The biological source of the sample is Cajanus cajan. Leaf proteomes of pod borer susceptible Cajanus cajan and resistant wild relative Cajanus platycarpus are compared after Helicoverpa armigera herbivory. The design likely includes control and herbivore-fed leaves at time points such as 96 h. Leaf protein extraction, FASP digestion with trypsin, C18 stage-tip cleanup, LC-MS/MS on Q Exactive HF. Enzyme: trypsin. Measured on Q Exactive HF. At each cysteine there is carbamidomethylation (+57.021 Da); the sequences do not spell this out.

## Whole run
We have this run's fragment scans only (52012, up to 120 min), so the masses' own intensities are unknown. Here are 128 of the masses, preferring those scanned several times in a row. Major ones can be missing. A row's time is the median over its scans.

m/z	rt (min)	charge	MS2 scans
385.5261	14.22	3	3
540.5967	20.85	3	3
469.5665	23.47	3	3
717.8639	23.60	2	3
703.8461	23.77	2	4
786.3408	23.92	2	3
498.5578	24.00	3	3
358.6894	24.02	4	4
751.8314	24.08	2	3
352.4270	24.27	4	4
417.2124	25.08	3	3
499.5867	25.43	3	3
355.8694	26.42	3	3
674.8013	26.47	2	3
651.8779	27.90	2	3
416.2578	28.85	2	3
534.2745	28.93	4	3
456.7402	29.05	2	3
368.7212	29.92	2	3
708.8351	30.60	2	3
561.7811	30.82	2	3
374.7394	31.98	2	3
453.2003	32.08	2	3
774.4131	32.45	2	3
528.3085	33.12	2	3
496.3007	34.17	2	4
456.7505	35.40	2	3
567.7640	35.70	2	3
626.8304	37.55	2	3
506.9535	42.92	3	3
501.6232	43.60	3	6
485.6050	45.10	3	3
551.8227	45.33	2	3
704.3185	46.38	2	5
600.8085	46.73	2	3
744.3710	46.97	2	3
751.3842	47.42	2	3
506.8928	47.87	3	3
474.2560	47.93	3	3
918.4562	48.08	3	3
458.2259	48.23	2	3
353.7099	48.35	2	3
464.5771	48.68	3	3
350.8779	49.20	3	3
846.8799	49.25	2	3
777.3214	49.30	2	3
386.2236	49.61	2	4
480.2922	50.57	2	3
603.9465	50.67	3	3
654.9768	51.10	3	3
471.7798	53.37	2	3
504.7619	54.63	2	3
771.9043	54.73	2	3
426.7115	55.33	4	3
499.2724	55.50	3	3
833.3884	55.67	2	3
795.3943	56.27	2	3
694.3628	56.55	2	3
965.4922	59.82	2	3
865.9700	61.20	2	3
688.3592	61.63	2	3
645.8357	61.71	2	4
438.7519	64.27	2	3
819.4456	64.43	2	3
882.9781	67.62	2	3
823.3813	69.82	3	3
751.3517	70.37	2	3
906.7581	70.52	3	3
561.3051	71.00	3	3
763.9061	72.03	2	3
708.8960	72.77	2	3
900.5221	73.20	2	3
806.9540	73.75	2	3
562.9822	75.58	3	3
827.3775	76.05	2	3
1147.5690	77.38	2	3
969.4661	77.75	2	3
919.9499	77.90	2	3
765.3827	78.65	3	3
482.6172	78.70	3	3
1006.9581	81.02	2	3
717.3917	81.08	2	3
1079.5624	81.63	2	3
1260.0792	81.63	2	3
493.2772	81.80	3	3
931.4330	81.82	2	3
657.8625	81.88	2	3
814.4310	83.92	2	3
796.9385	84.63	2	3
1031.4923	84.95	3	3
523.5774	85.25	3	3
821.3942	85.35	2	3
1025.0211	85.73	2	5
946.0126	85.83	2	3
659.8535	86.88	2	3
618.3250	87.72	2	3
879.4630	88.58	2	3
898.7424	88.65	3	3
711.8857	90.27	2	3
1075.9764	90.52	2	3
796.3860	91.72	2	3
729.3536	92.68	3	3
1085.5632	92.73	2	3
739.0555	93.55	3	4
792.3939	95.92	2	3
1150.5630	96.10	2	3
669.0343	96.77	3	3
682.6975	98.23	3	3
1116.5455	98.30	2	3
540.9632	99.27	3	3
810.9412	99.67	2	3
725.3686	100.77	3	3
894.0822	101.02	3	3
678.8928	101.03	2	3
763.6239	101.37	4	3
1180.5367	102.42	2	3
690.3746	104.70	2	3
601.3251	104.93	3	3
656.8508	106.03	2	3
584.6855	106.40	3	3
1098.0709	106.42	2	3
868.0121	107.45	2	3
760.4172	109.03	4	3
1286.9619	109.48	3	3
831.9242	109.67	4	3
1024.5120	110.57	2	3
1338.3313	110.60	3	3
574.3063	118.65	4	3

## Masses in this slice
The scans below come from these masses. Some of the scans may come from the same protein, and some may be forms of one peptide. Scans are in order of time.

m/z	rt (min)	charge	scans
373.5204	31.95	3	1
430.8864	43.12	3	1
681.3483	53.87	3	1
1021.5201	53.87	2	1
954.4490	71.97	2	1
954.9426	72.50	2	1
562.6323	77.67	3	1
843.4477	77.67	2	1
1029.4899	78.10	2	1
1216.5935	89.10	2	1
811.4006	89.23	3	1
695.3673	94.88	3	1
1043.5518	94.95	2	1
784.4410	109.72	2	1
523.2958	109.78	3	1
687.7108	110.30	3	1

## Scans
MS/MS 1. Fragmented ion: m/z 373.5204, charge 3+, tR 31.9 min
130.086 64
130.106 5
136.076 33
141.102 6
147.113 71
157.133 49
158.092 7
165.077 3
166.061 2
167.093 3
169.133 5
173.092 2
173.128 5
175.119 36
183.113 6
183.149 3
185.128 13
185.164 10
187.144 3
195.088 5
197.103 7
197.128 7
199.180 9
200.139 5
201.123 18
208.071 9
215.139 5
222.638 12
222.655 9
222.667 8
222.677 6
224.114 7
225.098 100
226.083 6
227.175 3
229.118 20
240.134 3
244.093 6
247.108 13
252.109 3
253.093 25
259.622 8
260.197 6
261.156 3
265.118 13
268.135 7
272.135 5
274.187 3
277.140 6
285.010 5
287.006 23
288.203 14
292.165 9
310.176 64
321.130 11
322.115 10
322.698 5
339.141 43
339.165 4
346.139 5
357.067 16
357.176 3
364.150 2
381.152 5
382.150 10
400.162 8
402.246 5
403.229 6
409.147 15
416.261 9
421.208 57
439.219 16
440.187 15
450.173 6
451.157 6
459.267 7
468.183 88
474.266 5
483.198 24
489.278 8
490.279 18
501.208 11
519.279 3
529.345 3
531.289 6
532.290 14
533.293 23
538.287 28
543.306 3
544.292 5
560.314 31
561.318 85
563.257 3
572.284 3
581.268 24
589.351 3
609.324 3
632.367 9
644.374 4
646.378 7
Annotated peaks:
| m/z | ion |
|---|---|
| 147.113 | y1 |
| 310.176 | y2 |
| 439.219 | y3 |
| 538.287 | y4 |
| 225.098 | b2 |
| 339.141 | b3 |
| 468.183 | b4 |
| 581.268 | b5 |
| 130.086 | y1-NH3 |
| 292.165 | y2-H2O |
| 421.208 | y3-H2O |
| 321.130 | b3-H2O |
| 322.115 | b3-NH3 |
| 450.173 | b4-H2O |
| 451.157 | b4-NH3 |
| 226.083 | b4-NH3++ |
| 563.257 | b5-H2O |
| 197.103 | a2 |
| 440.187 | a4 |
| 201.123 | VE-CO internal |
| 224.114 | HN-CO internal |
| 229.118 | VE internal |
| 244.093 | NE internal |
| 252.109 | HN internal |
| 339.165 | NEL-H2O internal |
| 357.176 | NEL internal |
| 381.152 | HNE internal |
| 136.076 | immonium Y |
Best match: SHNELVEYK (99%)
Protein: V-type proton ATPase subunit a (KK1_021880, A0A151TMK3)

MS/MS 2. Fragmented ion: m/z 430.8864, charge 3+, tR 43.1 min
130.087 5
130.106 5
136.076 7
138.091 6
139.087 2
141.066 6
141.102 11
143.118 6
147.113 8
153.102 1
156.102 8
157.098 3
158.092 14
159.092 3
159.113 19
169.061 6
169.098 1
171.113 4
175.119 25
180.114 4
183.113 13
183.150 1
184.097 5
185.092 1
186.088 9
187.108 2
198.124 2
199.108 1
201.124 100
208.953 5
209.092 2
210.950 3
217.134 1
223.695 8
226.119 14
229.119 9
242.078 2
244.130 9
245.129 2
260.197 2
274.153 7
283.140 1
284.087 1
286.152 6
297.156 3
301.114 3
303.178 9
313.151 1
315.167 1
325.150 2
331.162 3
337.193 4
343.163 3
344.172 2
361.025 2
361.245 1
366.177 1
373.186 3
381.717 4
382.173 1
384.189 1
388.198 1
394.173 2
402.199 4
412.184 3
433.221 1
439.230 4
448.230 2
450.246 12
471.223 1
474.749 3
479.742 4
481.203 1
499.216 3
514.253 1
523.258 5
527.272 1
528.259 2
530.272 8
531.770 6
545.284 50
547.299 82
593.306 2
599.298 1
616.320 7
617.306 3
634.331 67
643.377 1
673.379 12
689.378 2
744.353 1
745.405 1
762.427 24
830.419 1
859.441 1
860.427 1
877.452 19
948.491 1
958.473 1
Annotated peaks:
| m/z | ion |
|---|---|
| 175.119 | y1 |
| 303.178 | y2 |
| 450.246 | y3 |
| 547.299 | y4 |
| 274.153 | y4++ |
| 634.331 | y5 |
| 762.427 | y6 |
| 381.717 | y6++ |
| 877.452 | y7 |
| 439.230 | y7++ |
| 948.491 | y8 |
| 474.749 | y8++ |
| 531.770 | y9++ |
| 229.119 | b2 |
| 343.163 | b3 |
| 744.353 | b7 |
| 158.092 | y1-NH3 |
| 286.152 | y2-NH3 |
| 433.221 | y3-NH3 |
| 530.272 | y4-NH3 |
| 616.320 | y5-H2O |
| 617.306 | y5-NH3 |
| 745.405 | y6-NH3 |
| 859.441 | y7-H2O |
| 860.427 | y7-NH3 |
| 523.258 | y9-NH3++ |
| 325.150 | b3-H2O |
| 201.124 | a2 |
| 315.167 | a3 |
| 157.098 | SP-CO internal |
| 185.092 | SP internal |
| 186.088 | NA internal |
| 217.134 | PF-CO internal |
| 244.130 | DK internal |
| 245.129 | PF internal |
| 301.114 | NAD internal |
| 313.151 | DKS-H2O internal |
| 331.162 | DKS internal |
| 373.186 | PFQ internal |
| 402.199 | ADKS internal |
Best match: DLNADKSPFQR (99%)
Protein: V-type proton ATPase subunit a (KK1_021880, A0A151TMK3)

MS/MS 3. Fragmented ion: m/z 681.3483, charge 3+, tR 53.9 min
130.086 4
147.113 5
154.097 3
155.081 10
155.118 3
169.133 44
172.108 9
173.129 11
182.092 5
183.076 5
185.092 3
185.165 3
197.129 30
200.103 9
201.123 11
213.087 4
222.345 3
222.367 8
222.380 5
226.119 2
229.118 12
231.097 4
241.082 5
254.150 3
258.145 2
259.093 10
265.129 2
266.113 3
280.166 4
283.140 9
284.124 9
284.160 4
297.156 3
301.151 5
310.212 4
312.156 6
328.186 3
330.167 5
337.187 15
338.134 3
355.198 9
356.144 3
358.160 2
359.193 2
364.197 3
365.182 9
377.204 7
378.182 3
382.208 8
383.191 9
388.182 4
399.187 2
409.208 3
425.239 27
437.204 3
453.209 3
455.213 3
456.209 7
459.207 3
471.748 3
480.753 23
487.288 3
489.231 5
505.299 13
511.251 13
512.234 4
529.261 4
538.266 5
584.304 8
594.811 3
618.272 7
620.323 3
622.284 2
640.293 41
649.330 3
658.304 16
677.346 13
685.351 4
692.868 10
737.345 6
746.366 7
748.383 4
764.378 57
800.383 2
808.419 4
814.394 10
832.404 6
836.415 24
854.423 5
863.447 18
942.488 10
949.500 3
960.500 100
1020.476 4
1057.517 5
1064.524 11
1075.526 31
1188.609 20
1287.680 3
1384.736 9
Annotated peaks:
| m/z | ion |
|---|---|
| 147.113 | y1 |
| 377.204 | y3 |
| 505.299 | y4 |
| 620.323 | y5 |
| 677.346 | y6 |
| 764.378 | y7 |
| 863.447 | y8 |
| 960.500 | y9 |
| 480.753 | y9++ |
| 1075.526 | y10 |
| 538.266 | y10++ |
| 1188.609 | y11 |
| 594.811 | y11++ |
| 1287.680 | y12 |
| 1384.736 | y13 |
| 692.868 | y13++ |
| 200.103 | b2 |
| 301.151 | b3 |
| 529.261 | b5 |
| 658.304 | b6 |
| 854.423 | b8 |
| 130.086 | y1-NH3 |
| 258.145 | y2-H2O |
| 359.193 | y3-H2O |
| 487.288 | y4-H2O |
| 746.366 | y7-H2O |
| 942.488 | y9-H2O |
| 471.748 | y9-H2O++ |
| 1057.517 | y10-H2O |
| 748.383 | y14-H2O++ |
| 182.092 | b2-H2O |
| 183.076 | b2-NH3 |
| 283.140 | b3-H2O |
| 284.124 | b3-NH3 |
| 382.208 | b4-H2O |
| 383.191 | b4-NH3 |
| 511.251 | b5-H2O |
| 512.234 | b5-NH3 |
| 640.293 | b6-H2O |
| 737.345 | b7-H2O |
| 836.415 | b8-H2O |
| 949.500 | b9-H2O |
| 1064.524 | b10-H2O |
| 172.108 | a2 |
| 169.133 | PV-CO internal |
| 173.129 | TV-CO internal |
| 185.092 | DP-CO internal |
| 197.129 | PV internal |
| 201.123 | TV internal |
| 213.087 | DP internal |
| 229.118 | VE internal |
| 231.097 | TE internal |
| 241.082 | EE-H2O internal |
| 259.093 | EE internal |
| 284.160 | PVS internal |
| 310.212 | PVI internal |
| 312.156 | DPV internal |
| 328.186 | VID internal |
| 330.167 | TVE internal |
| 338.134 | EEP-H2O internal |
| 356.144 | EEP internal |
| 358.160 | VEE internal |
| 388.182 | SGDK internal |
| 399.187 | DPVS internal |
| 425.239 | PVID internal |
| 455.213 | VEEP internal |
| 456.209 | PVSGD internal |
| 459.207 | TVEE internal |
| 584.304 | PVSGDK internal |
Best match: QATVEEPVIDPVSGDKTEK (99%)
Protein: V-type proton ATPase subunit a (KK1_021880, A0A151TMK3)

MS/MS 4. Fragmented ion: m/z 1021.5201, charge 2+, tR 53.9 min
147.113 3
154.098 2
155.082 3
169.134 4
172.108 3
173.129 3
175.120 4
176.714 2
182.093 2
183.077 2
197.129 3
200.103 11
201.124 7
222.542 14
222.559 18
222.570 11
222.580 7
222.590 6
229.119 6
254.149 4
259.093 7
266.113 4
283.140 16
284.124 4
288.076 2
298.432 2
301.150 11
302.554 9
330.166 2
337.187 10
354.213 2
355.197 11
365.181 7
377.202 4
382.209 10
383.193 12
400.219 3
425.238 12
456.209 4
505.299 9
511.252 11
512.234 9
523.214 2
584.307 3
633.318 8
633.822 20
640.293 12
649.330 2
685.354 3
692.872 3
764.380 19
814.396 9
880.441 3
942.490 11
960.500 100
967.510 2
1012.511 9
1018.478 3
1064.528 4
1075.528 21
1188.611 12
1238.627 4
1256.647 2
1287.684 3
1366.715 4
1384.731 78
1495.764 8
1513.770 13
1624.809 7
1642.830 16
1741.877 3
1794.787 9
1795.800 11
The same neutral mass as scan 3, in a different charge state and at about the same time. Shared peaks include that scan's y4, y7, y9, y10, y11, y12, y13 and y13++.
Annotated peaks:
| m/z | ion |
|---|---|
| 147.113 | y1 |
| 377.202 | y3 |
| 505.299 | y4 |
| 764.380 | y7 |
| 960.500 | y9 |
| 1075.528 | y10 |
| 1188.611 | y11 |
| 1287.684 | y12 |
| 1384.731 | y13 |
| 692.872 | y13++ |
| 1513.770 | y14 |
| 1642.830 | y15 |
| 1741.877 | y16 |
| 200.103 | b2 |
| 301.150 | b3 |
| 400.219 | b4 |
| 967.510 | b9 |
| 942.490 | y9-H2O |
| 1366.715 | y13-H2O |
| 1495.764 | y14-H2O |
| 1624.809 | y15-H2O |
| 182.093 | b2-H2O |
| 183.077 | b2-NH3 |
| 283.140 | b3-H2O |
| 284.124 | b3-NH3 |
| 382.209 | b4-H2O |
| 383.193 | b4-NH3 |
| 511.252 | b5-H2O |
| 512.234 | b5-NH3 |
| 640.293 | b6-H2O |
| 1064.528 | b10-H2O |
| 172.108 | a2 |
| 1012.511 | parent-H2O++ |
| 169.134 | PV-CO internal |
| 173.129 | TV-CO internal |
| 197.129 | PV internal |
| 201.124 | TV internal |
| 229.119 | VE internal |
| 259.093 | EE internal |
| 330.166 | TVE internal |
| 425.238 | PVID internal |
| 456.209 | PVSGD internal |
| 584.307 | PVSGDK internal |
Best match: QATVEEPVIDPVSGDKTEK (99%)
Protein: V-type proton ATPase subunit a (KK1_021880, A0A151TMK3)

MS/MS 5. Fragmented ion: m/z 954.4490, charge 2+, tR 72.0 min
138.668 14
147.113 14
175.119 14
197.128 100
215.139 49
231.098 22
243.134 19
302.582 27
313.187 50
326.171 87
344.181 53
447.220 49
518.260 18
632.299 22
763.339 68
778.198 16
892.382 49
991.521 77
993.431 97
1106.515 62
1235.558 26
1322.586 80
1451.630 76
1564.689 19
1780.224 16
Annotated peaks:
| m/z | ion |
|---|---|
| 147.113 | y1 |
| 447.220 | y4 |
| 518.260 | y5 |
| 632.299 | y6 |
| 763.339 | y7 |
| 892.382 | y8 |
| 993.431 | y9 |
| 1106.515 | y10 |
| 1235.558 | y11 |
| 1322.586 | y12 |
| 1451.630 | y13 |
| 215.139 | b2 |
| 344.181 | b3 |
| 197.128 | b2-H2O |
| 326.171 | b3-H2O |
| 231.098 | TE internal |
| 243.134 | EI internal |
Best match: LTEIESELTEMNANGEK (99%)
Protein: V-type proton ATPase subunit a (KK1_021880, A0A151TMK3)

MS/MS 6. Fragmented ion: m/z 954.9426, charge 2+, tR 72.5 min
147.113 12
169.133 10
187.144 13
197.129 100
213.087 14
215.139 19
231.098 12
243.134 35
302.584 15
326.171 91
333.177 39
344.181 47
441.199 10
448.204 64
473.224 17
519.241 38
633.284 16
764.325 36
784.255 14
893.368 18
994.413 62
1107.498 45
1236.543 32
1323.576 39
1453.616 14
Compared with scan 5, the neutral mass is about 0.99 Da heavier. The peaks in common include scan 5's b2, b3 and y1. Shifted by that mass: scan 5's y4 to 448.204, y5 to 519.241, y6 to 633.284, y7 to 764.325, y8 to 893.368.
Annotated peaks:
| m/z | ion |
|---|---|
| 147.113 | y1 |
| 333.177 | y3 |
| 448.204 | y4 |
| 519.241 | y5 |
| 633.284 | y6 |
| 764.325 | y7 |
| 893.368 | y8 |
| 994.413 | y9 |
| 1107.498 | y10 |
| 1236.543 | y11 |
| 1323.576 | y12 |
| 215.139 | b2 |
| 344.181 | b3 |
| 197.129 | b2-H2O |
| 326.171 | b3-H2O |
| 187.144 | a2 |
| 213.087 | TE-H2O internal |
| 231.098 | TE internal |
| 243.134 | EI internal |
| 473.224 | TEIE internal |
Best match: LTEIESELTEMNAN(deam)GEK (98%)
Protein: V-type proton ATPase subunit a (KK1_021880, A0A151TMK3)

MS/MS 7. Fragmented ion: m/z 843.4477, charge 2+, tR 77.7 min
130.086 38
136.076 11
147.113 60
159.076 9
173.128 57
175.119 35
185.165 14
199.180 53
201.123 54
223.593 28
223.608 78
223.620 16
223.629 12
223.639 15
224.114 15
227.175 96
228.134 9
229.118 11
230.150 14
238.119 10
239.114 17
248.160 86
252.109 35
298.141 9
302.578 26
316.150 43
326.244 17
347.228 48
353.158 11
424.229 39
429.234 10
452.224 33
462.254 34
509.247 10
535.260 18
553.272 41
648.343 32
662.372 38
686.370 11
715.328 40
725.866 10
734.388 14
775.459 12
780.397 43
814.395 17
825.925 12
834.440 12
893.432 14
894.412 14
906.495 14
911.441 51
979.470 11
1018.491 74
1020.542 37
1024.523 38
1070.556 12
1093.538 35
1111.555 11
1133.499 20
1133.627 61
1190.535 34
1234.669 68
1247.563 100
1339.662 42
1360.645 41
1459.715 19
Annotated peaks:
| m/z | ion |
|---|---|
| 147.113 | y1 |
| 248.160 | y2 |
| 347.228 | y3 |
| 462.254 | y4 |
| 662.372 | y6 |
| 775.459 | y7 |
| 906.495 | y8 |
| 1020.542 | y9 |
| 1133.627 | y10 |
| 1234.669 | y11 |
| 686.370 | y12++ |
| 201.123 | b2 |
| 452.224 | b4 |
| 553.272 | b5 |
| 780.397 | b7 |
| 911.441 | b8 |
| 1024.523 | b9 |
| 1111.555 | b10 |
| 1339.662 | b12 |
| 130.086 | y1-NH3 |
| 230.150 | y2-H2O |
| 734.388 | y13-H2O++ |
| 298.141 | b3-NH3 |
| 535.260 | b5-H2O |
| 648.343 | b6-H2O |
| 893.432 | b8-H2O |
| 894.412 | b8-NH3 |
| 1093.538 | b10-H2O |
| 173.128 | a2 |
| 424.229 | a4 |
| 834.440 | parent-H2O++ |
| 224.114 | NH-CO internal |
| 228.134 | IN internal |
| 229.118 | LD internal |
| 239.114 | HT internal |
| 252.109 | NH internal |
| 316.150 | SLD internal |
| 353.158 | NHT internal |
| 429.234 | LSLD internal |
Best match: SINHTLNMLSLDVTK (99%)
Protein: V-type proton ATPase subunit a (KK1_021880, A0A151TMK3)

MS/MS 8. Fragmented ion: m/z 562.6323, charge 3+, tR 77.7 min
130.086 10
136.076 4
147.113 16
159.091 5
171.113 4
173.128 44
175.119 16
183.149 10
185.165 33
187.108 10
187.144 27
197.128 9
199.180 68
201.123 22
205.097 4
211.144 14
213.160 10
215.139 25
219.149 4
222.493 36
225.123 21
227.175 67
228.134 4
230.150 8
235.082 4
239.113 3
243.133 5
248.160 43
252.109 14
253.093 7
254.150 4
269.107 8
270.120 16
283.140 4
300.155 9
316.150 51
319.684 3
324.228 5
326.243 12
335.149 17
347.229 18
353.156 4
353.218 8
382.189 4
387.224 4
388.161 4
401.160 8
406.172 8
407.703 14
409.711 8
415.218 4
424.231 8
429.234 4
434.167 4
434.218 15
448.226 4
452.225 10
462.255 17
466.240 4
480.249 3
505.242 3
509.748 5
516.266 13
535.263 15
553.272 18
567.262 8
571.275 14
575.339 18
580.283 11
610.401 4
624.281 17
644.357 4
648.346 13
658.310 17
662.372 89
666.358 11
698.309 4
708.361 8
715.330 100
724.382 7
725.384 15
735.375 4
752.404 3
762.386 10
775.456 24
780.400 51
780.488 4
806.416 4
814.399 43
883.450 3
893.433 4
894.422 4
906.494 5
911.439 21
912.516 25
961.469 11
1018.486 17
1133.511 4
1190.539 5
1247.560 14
The same neutral mass as scan 7, in a different charge state and at about the same time. Recurring here: scan 7's b8, y1, y2, y3, y4, y6, y7 and y8.
Annotated peaks:
| m/z | ion |
|---|---|
| 147.113 | y1 |
| 248.160 | y2 |
| 347.229 | y3 |
| 462.255 | y4 |
| 575.339 | y5 |
| 662.372 | y6 |
| 775.456 | y7 |
| 906.494 | y8 |
| 201.123 | b2 |
| 452.225 | b4 |
| 553.272 | b5 |
| 666.358 | b6 |
| 780.400 | b7 |
| 911.439 | b8 |
| 130.086 | y1-NH3 |
| 230.150 | y2-H2O |
| 644.357 | y6-H2O |
| 434.218 | b4-H2O |
| 535.263 | b5-H2O |
| 648.346 | b6-H2O |
| 762.386 | b7-H2O |
| 382.189 | b7-NH3++ |
| 893.433 | b8-H2O |
| 173.128 | a2 |
| 424.231 | a4 |
| 752.404 | a7 |
| 883.450 | a8 |
| 316.150 | SLD internal |
| 353.156 | NHT internal |
| 415.218 | SLDV internal |
| 429.234 | LSLD internal |
| 466.240 | INHT internal |
Best match: SINHTLNMLSLDVTK (99%)
Protein: V-type proton ATPase subunit a (KK1_021880, A0A151TMK3)

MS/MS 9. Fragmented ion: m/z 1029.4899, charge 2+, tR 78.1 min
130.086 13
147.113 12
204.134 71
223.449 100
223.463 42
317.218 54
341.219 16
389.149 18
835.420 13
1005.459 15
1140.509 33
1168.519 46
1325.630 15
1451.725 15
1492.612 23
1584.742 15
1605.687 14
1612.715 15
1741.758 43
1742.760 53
Annotated peaks:
| m/z | ion |
|---|---|
| 147.113 | y1 |
| 204.134 | y2 |
| 317.218 | y3 |
| 1451.725 | y13 |
| 835.420 | y15++ |
| 389.149 | b3 |
| 1005.459 | b9 |
| 1168.519 | b10 |
| 1612.715 | b14 |
| 1741.758 | b15 |
| 130.086 | y1-NH3 |
| 1742.760 | b15 isotope |
Best match: ICDAFGANRYPFAEELGK (90%)
Protein: V-type proton ATPase subunit a (KK1_021880, A0A151TMK3)

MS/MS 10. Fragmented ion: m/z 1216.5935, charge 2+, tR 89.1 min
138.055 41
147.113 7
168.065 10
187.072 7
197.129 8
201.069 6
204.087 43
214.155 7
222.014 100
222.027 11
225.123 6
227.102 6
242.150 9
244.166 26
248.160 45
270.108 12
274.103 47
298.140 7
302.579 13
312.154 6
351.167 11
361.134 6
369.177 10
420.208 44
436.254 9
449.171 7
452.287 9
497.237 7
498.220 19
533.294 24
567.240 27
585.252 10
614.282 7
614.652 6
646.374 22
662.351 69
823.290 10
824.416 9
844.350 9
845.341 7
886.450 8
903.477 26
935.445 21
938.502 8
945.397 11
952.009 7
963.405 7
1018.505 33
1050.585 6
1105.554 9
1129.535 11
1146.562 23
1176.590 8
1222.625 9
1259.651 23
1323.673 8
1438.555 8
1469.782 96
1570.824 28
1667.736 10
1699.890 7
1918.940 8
Annotated peaks:
| m/z | ion |
|---|---|
| 147.113 | y1 |
| 248.160 | y2 |
| 420.208 | y4 |
| 533.294 | y5 |
| 646.374 | y6 |
| 903.477 | y8 |
| 1018.505 | y9 |
| 1146.562 | y10 |
| 1259.651 | y11 |
| 1469.782 | y13 |
| 1570.824 | y14 |
| 242.150 | b2 |
| 963.405 | b9 |
| 886.450 | y8-NH3 |
| 1129.535 | y10-NH3 |
| 225.123 | b2-NH3 |
| 312.154 | b3-NH3 |
| 369.177 | b4-NH3 |
| 497.237 | b5-H2O |
| 498.220 | b5-NH3 |
| 585.252 | b6-NH3 |
| 844.350 | b8-H2O |
| 845.341 | b8-NH3 |
| 945.397 | b9-H2O |
| 214.155 | a2 |
| 187.072 | GE internal |
| 274.103 | SGE internal |
| 361.134 | SGES internal |
| 449.171 | SMET internal |
| 452.287 | PLLQ internal |
Best match: QLSGESMETPLLQDQELLGDTK (99%)
Protein: V-type proton ATPase subunit a (KK1_021880, A0A151TMK3)

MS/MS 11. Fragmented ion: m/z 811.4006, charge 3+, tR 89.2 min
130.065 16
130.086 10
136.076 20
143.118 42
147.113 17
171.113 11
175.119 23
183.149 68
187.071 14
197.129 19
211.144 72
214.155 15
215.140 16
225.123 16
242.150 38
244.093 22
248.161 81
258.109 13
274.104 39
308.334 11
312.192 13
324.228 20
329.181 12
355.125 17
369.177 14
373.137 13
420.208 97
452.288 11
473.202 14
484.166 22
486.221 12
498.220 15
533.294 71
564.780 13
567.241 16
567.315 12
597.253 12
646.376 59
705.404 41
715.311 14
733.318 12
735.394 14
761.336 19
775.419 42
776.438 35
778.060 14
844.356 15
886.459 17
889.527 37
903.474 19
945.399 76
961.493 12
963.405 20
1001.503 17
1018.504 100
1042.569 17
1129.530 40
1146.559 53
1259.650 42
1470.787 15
The same neutral mass as scan 10, in a different charge state and at about the same time. Shared peaks include that scan's y2, y4, y5, y6, y8, y9, y10 and y11.
Annotated peaks:
| m/z | ion |
|---|---|
| 147.113 | y1 |
| 248.161 | y2 |
| 420.208 | y4 |
| 533.294 | y5 |
| 646.376 | y6 |
| 775.419 | y7 |
| 903.474 | y8 |
| 1018.504 | y9 |
| 1146.559 | y10 |
| 1259.650 | y11 |
| 735.394 | y13++ |
| 242.150 | b2 |
| 329.181 | b3 |
| 733.318 | b7 |
| 963.405 | b9 |
| 130.086 | y1-NH3 |
| 886.459 | y8-NH3 |
| 1129.530 | y10-NH3 |
| 564.780 | y10-H2O++ |
| 225.123 | b2-NH3 |
| 369.177 | b4-NH3 |
| 498.220 | b5-NH3 |
| 715.311 | b7-H2O |
| 844.356 | b8-H2O |
| 945.399 | b9-H2O |
| 214.155 | a2 |
| 143.118 | LG-CO internal |
| 171.113 | LG internal |
| 183.149 | PL-CO internal |
| 187.071 | GE internal |
| 211.144 | PL internal |
| 244.093 | QD internal |
| 258.109 | QE internal |
| 274.104 | SGE internal |
| 312.192 | TPL internal |
| 324.228 | PLL internal |
| 355.125 | DQE-H2O internal |
| 373.137 | DQE internal |
| 452.288 | PLLQ internal |
| 486.221 | DQEL internal |
| 567.315 | PLLQD internal |
Best match: QLSGESMETPLLQDQELLGDTK (99%)
Protein: V-type proton ATPase subunit a (KK1_021880, A0A151TMK3)

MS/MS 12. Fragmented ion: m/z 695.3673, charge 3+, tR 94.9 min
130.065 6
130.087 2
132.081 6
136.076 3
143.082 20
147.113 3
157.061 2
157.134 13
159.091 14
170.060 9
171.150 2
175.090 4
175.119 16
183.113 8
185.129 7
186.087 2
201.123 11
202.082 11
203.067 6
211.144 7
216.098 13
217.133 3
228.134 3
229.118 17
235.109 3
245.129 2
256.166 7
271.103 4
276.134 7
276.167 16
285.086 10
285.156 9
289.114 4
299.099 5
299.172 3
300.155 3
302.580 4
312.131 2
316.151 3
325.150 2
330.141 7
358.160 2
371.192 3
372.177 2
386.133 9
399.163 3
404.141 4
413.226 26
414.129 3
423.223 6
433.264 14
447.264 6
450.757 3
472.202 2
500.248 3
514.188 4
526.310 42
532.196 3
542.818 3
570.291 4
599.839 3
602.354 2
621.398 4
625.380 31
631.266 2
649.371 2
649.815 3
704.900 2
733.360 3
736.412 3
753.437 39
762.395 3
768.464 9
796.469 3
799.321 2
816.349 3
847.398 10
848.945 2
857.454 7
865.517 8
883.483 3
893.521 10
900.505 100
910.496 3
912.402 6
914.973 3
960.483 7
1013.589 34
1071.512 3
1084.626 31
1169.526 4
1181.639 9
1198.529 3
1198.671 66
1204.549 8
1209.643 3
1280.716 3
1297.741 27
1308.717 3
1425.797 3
Annotated peaks:
| m/z | ion |
|---|---|
| 175.119 | y1 |
| 276.167 | y2 |
| 413.226 | y3 |
| 526.310 | y4 |
| 625.380 | y5 |
| 753.437 | y6 |
| 900.505 | y7 |
| 450.757 | y7++ |
| 1013.589 | y8 |
| 1084.626 | y9 |
| 542.818 | y9++ |
| 1198.671 | y10 |
| 599.839 | y10++ |
| 1297.741 | y11 |
| 649.371 | y11++ |
| 1425.797 | y12 |
| 857.454 | y15++ |
| 914.973 | y16++ |
| 143.082 | b2 |
| 256.166 | b3 |
| 371.192 | b4 |
| 1071.512 | b11 |
| 736.412 | y6-NH3 |
| 883.483 | y7-NH3 |
| 1181.639 | y10-NH3 |
| 1280.716 | y11-NH3 |
| 848.945 | y15-NH3++ |
| 157.134 | AL-CO internal |
| 185.129 | AL internal |
| 186.087 | NA internal |
| 201.123 | LD-CO internal |
| 202.082 | SN internal |
| 203.067 | DS internal |
| 216.098 | SQ internal |
| 228.134 | QV internal |
| 229.118 | LD internal |
| 271.103 | SNS-H2O internal |
| 276.134 | FQ internal |
| 285.156 | VNA internal |
| 289.114 | SNS internal |
| 299.172 | NAI internal |
| 300.155 | ALD internal |
| 312.131 | NSQ-H2O internal |
| 316.151 | LDS internal |
| 330.141 | NSQ internal |
| 404.141 | DSNS internal |
Best match: AALDSNSQVNAIFQVLHTR (99%)
Protein: V-type proton ATPase subunit a (KK1_021880, A0A151TMK3)

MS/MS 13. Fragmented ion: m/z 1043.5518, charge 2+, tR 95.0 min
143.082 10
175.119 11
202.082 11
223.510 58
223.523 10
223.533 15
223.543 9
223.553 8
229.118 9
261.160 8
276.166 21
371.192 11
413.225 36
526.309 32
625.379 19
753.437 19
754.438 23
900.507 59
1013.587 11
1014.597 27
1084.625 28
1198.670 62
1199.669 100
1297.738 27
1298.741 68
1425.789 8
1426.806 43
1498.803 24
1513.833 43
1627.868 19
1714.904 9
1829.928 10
Annotated peaks:
| m/z | ion |
|---|---|
| 175.119 | y1 |
| 276.166 | y2 |
| 413.225 | y3 |
| 526.309 | y4 |
| 625.379 | y5 |
| 753.437 | y6 |
| 900.507 | y7 |
| 1013.587 | y8 |
| 1084.625 | y9 |
| 1198.670 | y10 |
| 1297.738 | y11 |
| 1425.789 | y12 |
| 143.082 | b2 |
| 371.192 | b4 |
| 202.082 | SN internal |
| 229.118 | LD internal |
| 261.160 | IF internal |
| 754.438 | y6 isotope |
| 1014.597 | y8 isotope |
| 1199.669 | y10 isotope |
| 1298.741 | y11 isotope |
Best match: AALDSNSQVNAIFQVLHTR as its M+2 isotope (98%)
Protein: V-type proton ATPase subunit a (KK1_021880, A0A151TMK3)

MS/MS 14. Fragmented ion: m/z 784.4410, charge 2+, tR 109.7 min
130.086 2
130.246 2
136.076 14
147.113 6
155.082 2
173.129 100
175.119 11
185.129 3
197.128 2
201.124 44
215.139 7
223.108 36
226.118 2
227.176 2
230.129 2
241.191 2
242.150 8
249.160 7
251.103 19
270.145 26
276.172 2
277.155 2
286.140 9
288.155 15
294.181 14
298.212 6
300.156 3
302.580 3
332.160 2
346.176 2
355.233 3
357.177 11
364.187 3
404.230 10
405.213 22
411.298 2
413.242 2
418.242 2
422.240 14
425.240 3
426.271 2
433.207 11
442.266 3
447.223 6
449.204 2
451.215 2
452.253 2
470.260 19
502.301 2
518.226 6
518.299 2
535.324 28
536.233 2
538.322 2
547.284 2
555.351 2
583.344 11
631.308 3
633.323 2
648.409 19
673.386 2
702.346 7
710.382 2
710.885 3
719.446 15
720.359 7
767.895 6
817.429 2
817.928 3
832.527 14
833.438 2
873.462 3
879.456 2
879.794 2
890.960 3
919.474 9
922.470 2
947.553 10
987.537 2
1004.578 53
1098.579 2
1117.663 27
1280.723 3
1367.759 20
Annotated peaks:
| m/z | ion |
|---|---|
| 147.113 | y1 |
| 294.181 | y2 |
| 422.240 | y3 |
| 535.324 | y4 |
| 648.409 | y5 |
| 719.446 | y6 |
| 832.527 | y7 |
| 947.553 | y8 |
| 1004.578 | y9 |
| 1117.663 | y10 |
| 1280.723 | y11 |
| 1367.759 | y12 |
| 201.124 | b2 |
| 288.155 | b3 |
| 451.215 | b4 |
| 130.086 | y1-NH3 |
| 276.172 | y2-H2O |
| 277.155 | y2-NH3 |
| 404.230 | y3-H2O |
| 405.213 | y3-NH3 |
| 518.299 | y4-NH3 |
| 270.145 | b3-H2O |
| 433.207 | b4-H2O |
| 173.129 | a2 |
| 185.129 | LA internal |
| 223.108 | SY-CO internal |
| 227.176 | LL internal |
| 242.150 | LQ internal |
| 251.103 | SY internal |
| 286.140 | LGD internal |
| 298.212 | LAL internal |
| 300.156 | DLA internal |
| 346.176 | SYL-H2O internal |
| 355.233 | LLQ internal |
| 357.177 | GDLA internal |
| 364.187 | SYL internal |
| 411.298 | LALL internal |
| 413.242 | DLAL internal |
| 426.271 | ALLQ internal |
| 449.204 | YLGD internal |
| 502.301 | LLQF internal |
| 136.076 | immonium Y |
Best match: TVSYLGDLALLQFK (99%)
Protein: V-type proton ATPase subunit a (KK1_021880, A0A151TMK3)

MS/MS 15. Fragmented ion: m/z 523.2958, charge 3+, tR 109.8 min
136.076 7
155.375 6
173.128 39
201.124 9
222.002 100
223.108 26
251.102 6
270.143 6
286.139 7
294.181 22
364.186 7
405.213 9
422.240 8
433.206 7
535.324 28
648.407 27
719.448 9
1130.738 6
Same neutral mass as scan 14, at another charge and at about the same time. The peaks in common include scan 14's b2, y2, y3, y4, y5 and y6.
Annotated peaks:
| m/z | ion |
|---|---|
| 294.181 | y2 |
| 422.240 | y3 |
| 535.324 | y4 |
| 648.407 | y5 |
| 719.448 | y6 |
| 201.124 | b2 |
| 405.213 | y3-NH3 |
| 270.143 | b3-H2O |
| 433.206 | b4-H2O |
| 173.128 | a2 |
| 223.108 | SY-CO internal |
| 251.102 | SY internal |
| 286.139 | LGD internal |
| 364.186 | SYL internal |
| 136.076 | immonium Y |
Best match: TVSYLGDLALLQFK (90%)
Protein: V-type proton ATPase subunit a (KK1_021880, A0A151TMK3)

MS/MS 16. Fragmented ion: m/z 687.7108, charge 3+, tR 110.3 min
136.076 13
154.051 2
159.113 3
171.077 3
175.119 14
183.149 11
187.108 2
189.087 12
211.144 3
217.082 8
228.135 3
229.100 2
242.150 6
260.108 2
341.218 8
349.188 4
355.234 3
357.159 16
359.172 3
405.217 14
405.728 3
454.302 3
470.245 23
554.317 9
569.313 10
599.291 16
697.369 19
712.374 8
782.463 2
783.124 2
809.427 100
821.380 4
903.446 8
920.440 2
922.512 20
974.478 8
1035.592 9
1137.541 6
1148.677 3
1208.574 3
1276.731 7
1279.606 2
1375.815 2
Annotated peaks:
| m/z | ion |
|---|---|
| 175.119 | y1 |
| 470.245 | y4 |
| 599.291 | y5 |
| 712.374 | y6 |
| 809.427 | y7 |
| 405.217 | y7++ |
| 922.512 | y8 |
| 1035.592 | y9 |
| 1148.677 | y10 |
| 1276.731 | y11 |
| 1375.815 | y12 |
| 217.082 | b2 |
| 189.087 | a2 |
| 183.149 | IP-CO internal |
| 211.144 | IP internal |
| 228.135 | VQ internal |
| 229.100 | PM internal |
| 242.150 | QL internal |
| 260.108 | MQ internal |
| 341.218 | QLV internal |
| 355.234 | QLI internal |
| 357.159 | PMQ internal |
| 454.302 | LVQL internal |
| 569.313 | PMQLV internal |
| 697.369 | PMQLVQ internal |
Best match: SEPMQLVQLIIPIESAHR (99%)
Protein: V-type proton ATPase subunit a (KK1_021880, A0A151TMK3)

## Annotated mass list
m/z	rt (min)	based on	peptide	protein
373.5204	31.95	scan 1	SHNELVEYK	V-type proton ATPase subunit a (A0A151TMK3)
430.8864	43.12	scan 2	DLNADKSPFQR	V-type proton ATPase subunit a (A0A151TMK3)
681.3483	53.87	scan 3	QATVEEPVIDPVSGDKTEK	V-type proton ATPase subunit a (A0A151TMK3)
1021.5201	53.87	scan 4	QATVEEPVIDPVSGDKTEK	V-type proton ATPase subunit a (A0A151TMK3)
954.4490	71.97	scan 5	LTEIESELTEMNANGEK	V-type proton ATPase subunit a (A0A151TMK3)
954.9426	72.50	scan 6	LTEIESELTEMNAN(deam)GEK	V-type proton ATPase subunit a (A0A151TMK3)
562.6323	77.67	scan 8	SINHTLNMLSLDVTK	V-type proton ATPase subunit a (A0A151TMK3)
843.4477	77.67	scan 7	SINHTLNMLSLDVTK	V-type proton ATPase subunit a (A0A151TMK3)
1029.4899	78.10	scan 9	ICDAFGANRYPFAEELGK	V-type proton ATPase subunit a (A0A151TMK3)
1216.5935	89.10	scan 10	QLSGESMETPLLQDQELLGDTK	V-type proton ATPase subunit a (A0A151TMK3)
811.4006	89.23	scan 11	QLSGESMETPLLQDQELLGDTK	V-type proton ATPase subunit a (A0A151TMK3)
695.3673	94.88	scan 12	AALDSNSQVNAIFQVLHTR	V-type proton ATPase subunit a (A0A151TMK3)
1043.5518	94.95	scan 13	AALDSNSQVNAIFQVLHTR as its M+2 isotope	V-type proton ATPase subunit a (A0A151TMK3)
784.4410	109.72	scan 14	TVSYLGDLALLQFK	V-type proton ATPase subunit a (A0A151TMK3)
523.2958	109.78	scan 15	TVSYLGDLALLQFK	V-type proton ATPase subunit a (A0A151TMK3)
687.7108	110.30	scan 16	SEPMQLVQLIIPIESAHR	V-type proton ATPase subunit a (A0A151TMK3)

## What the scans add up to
- Scans 1, 2, 3, 4, 5, 6, 7, 8, 9, 10, 11, 12, 13, 14, 15 and 16: 10 peptides of V-type proton ATPase subunit a (KK1_021880, A0A151TMK3). These scans cover residues 18-60, 108-124, 128-136, 164-185, 220-238, 257-274, 323-337 and 361-379 of its 817 residues.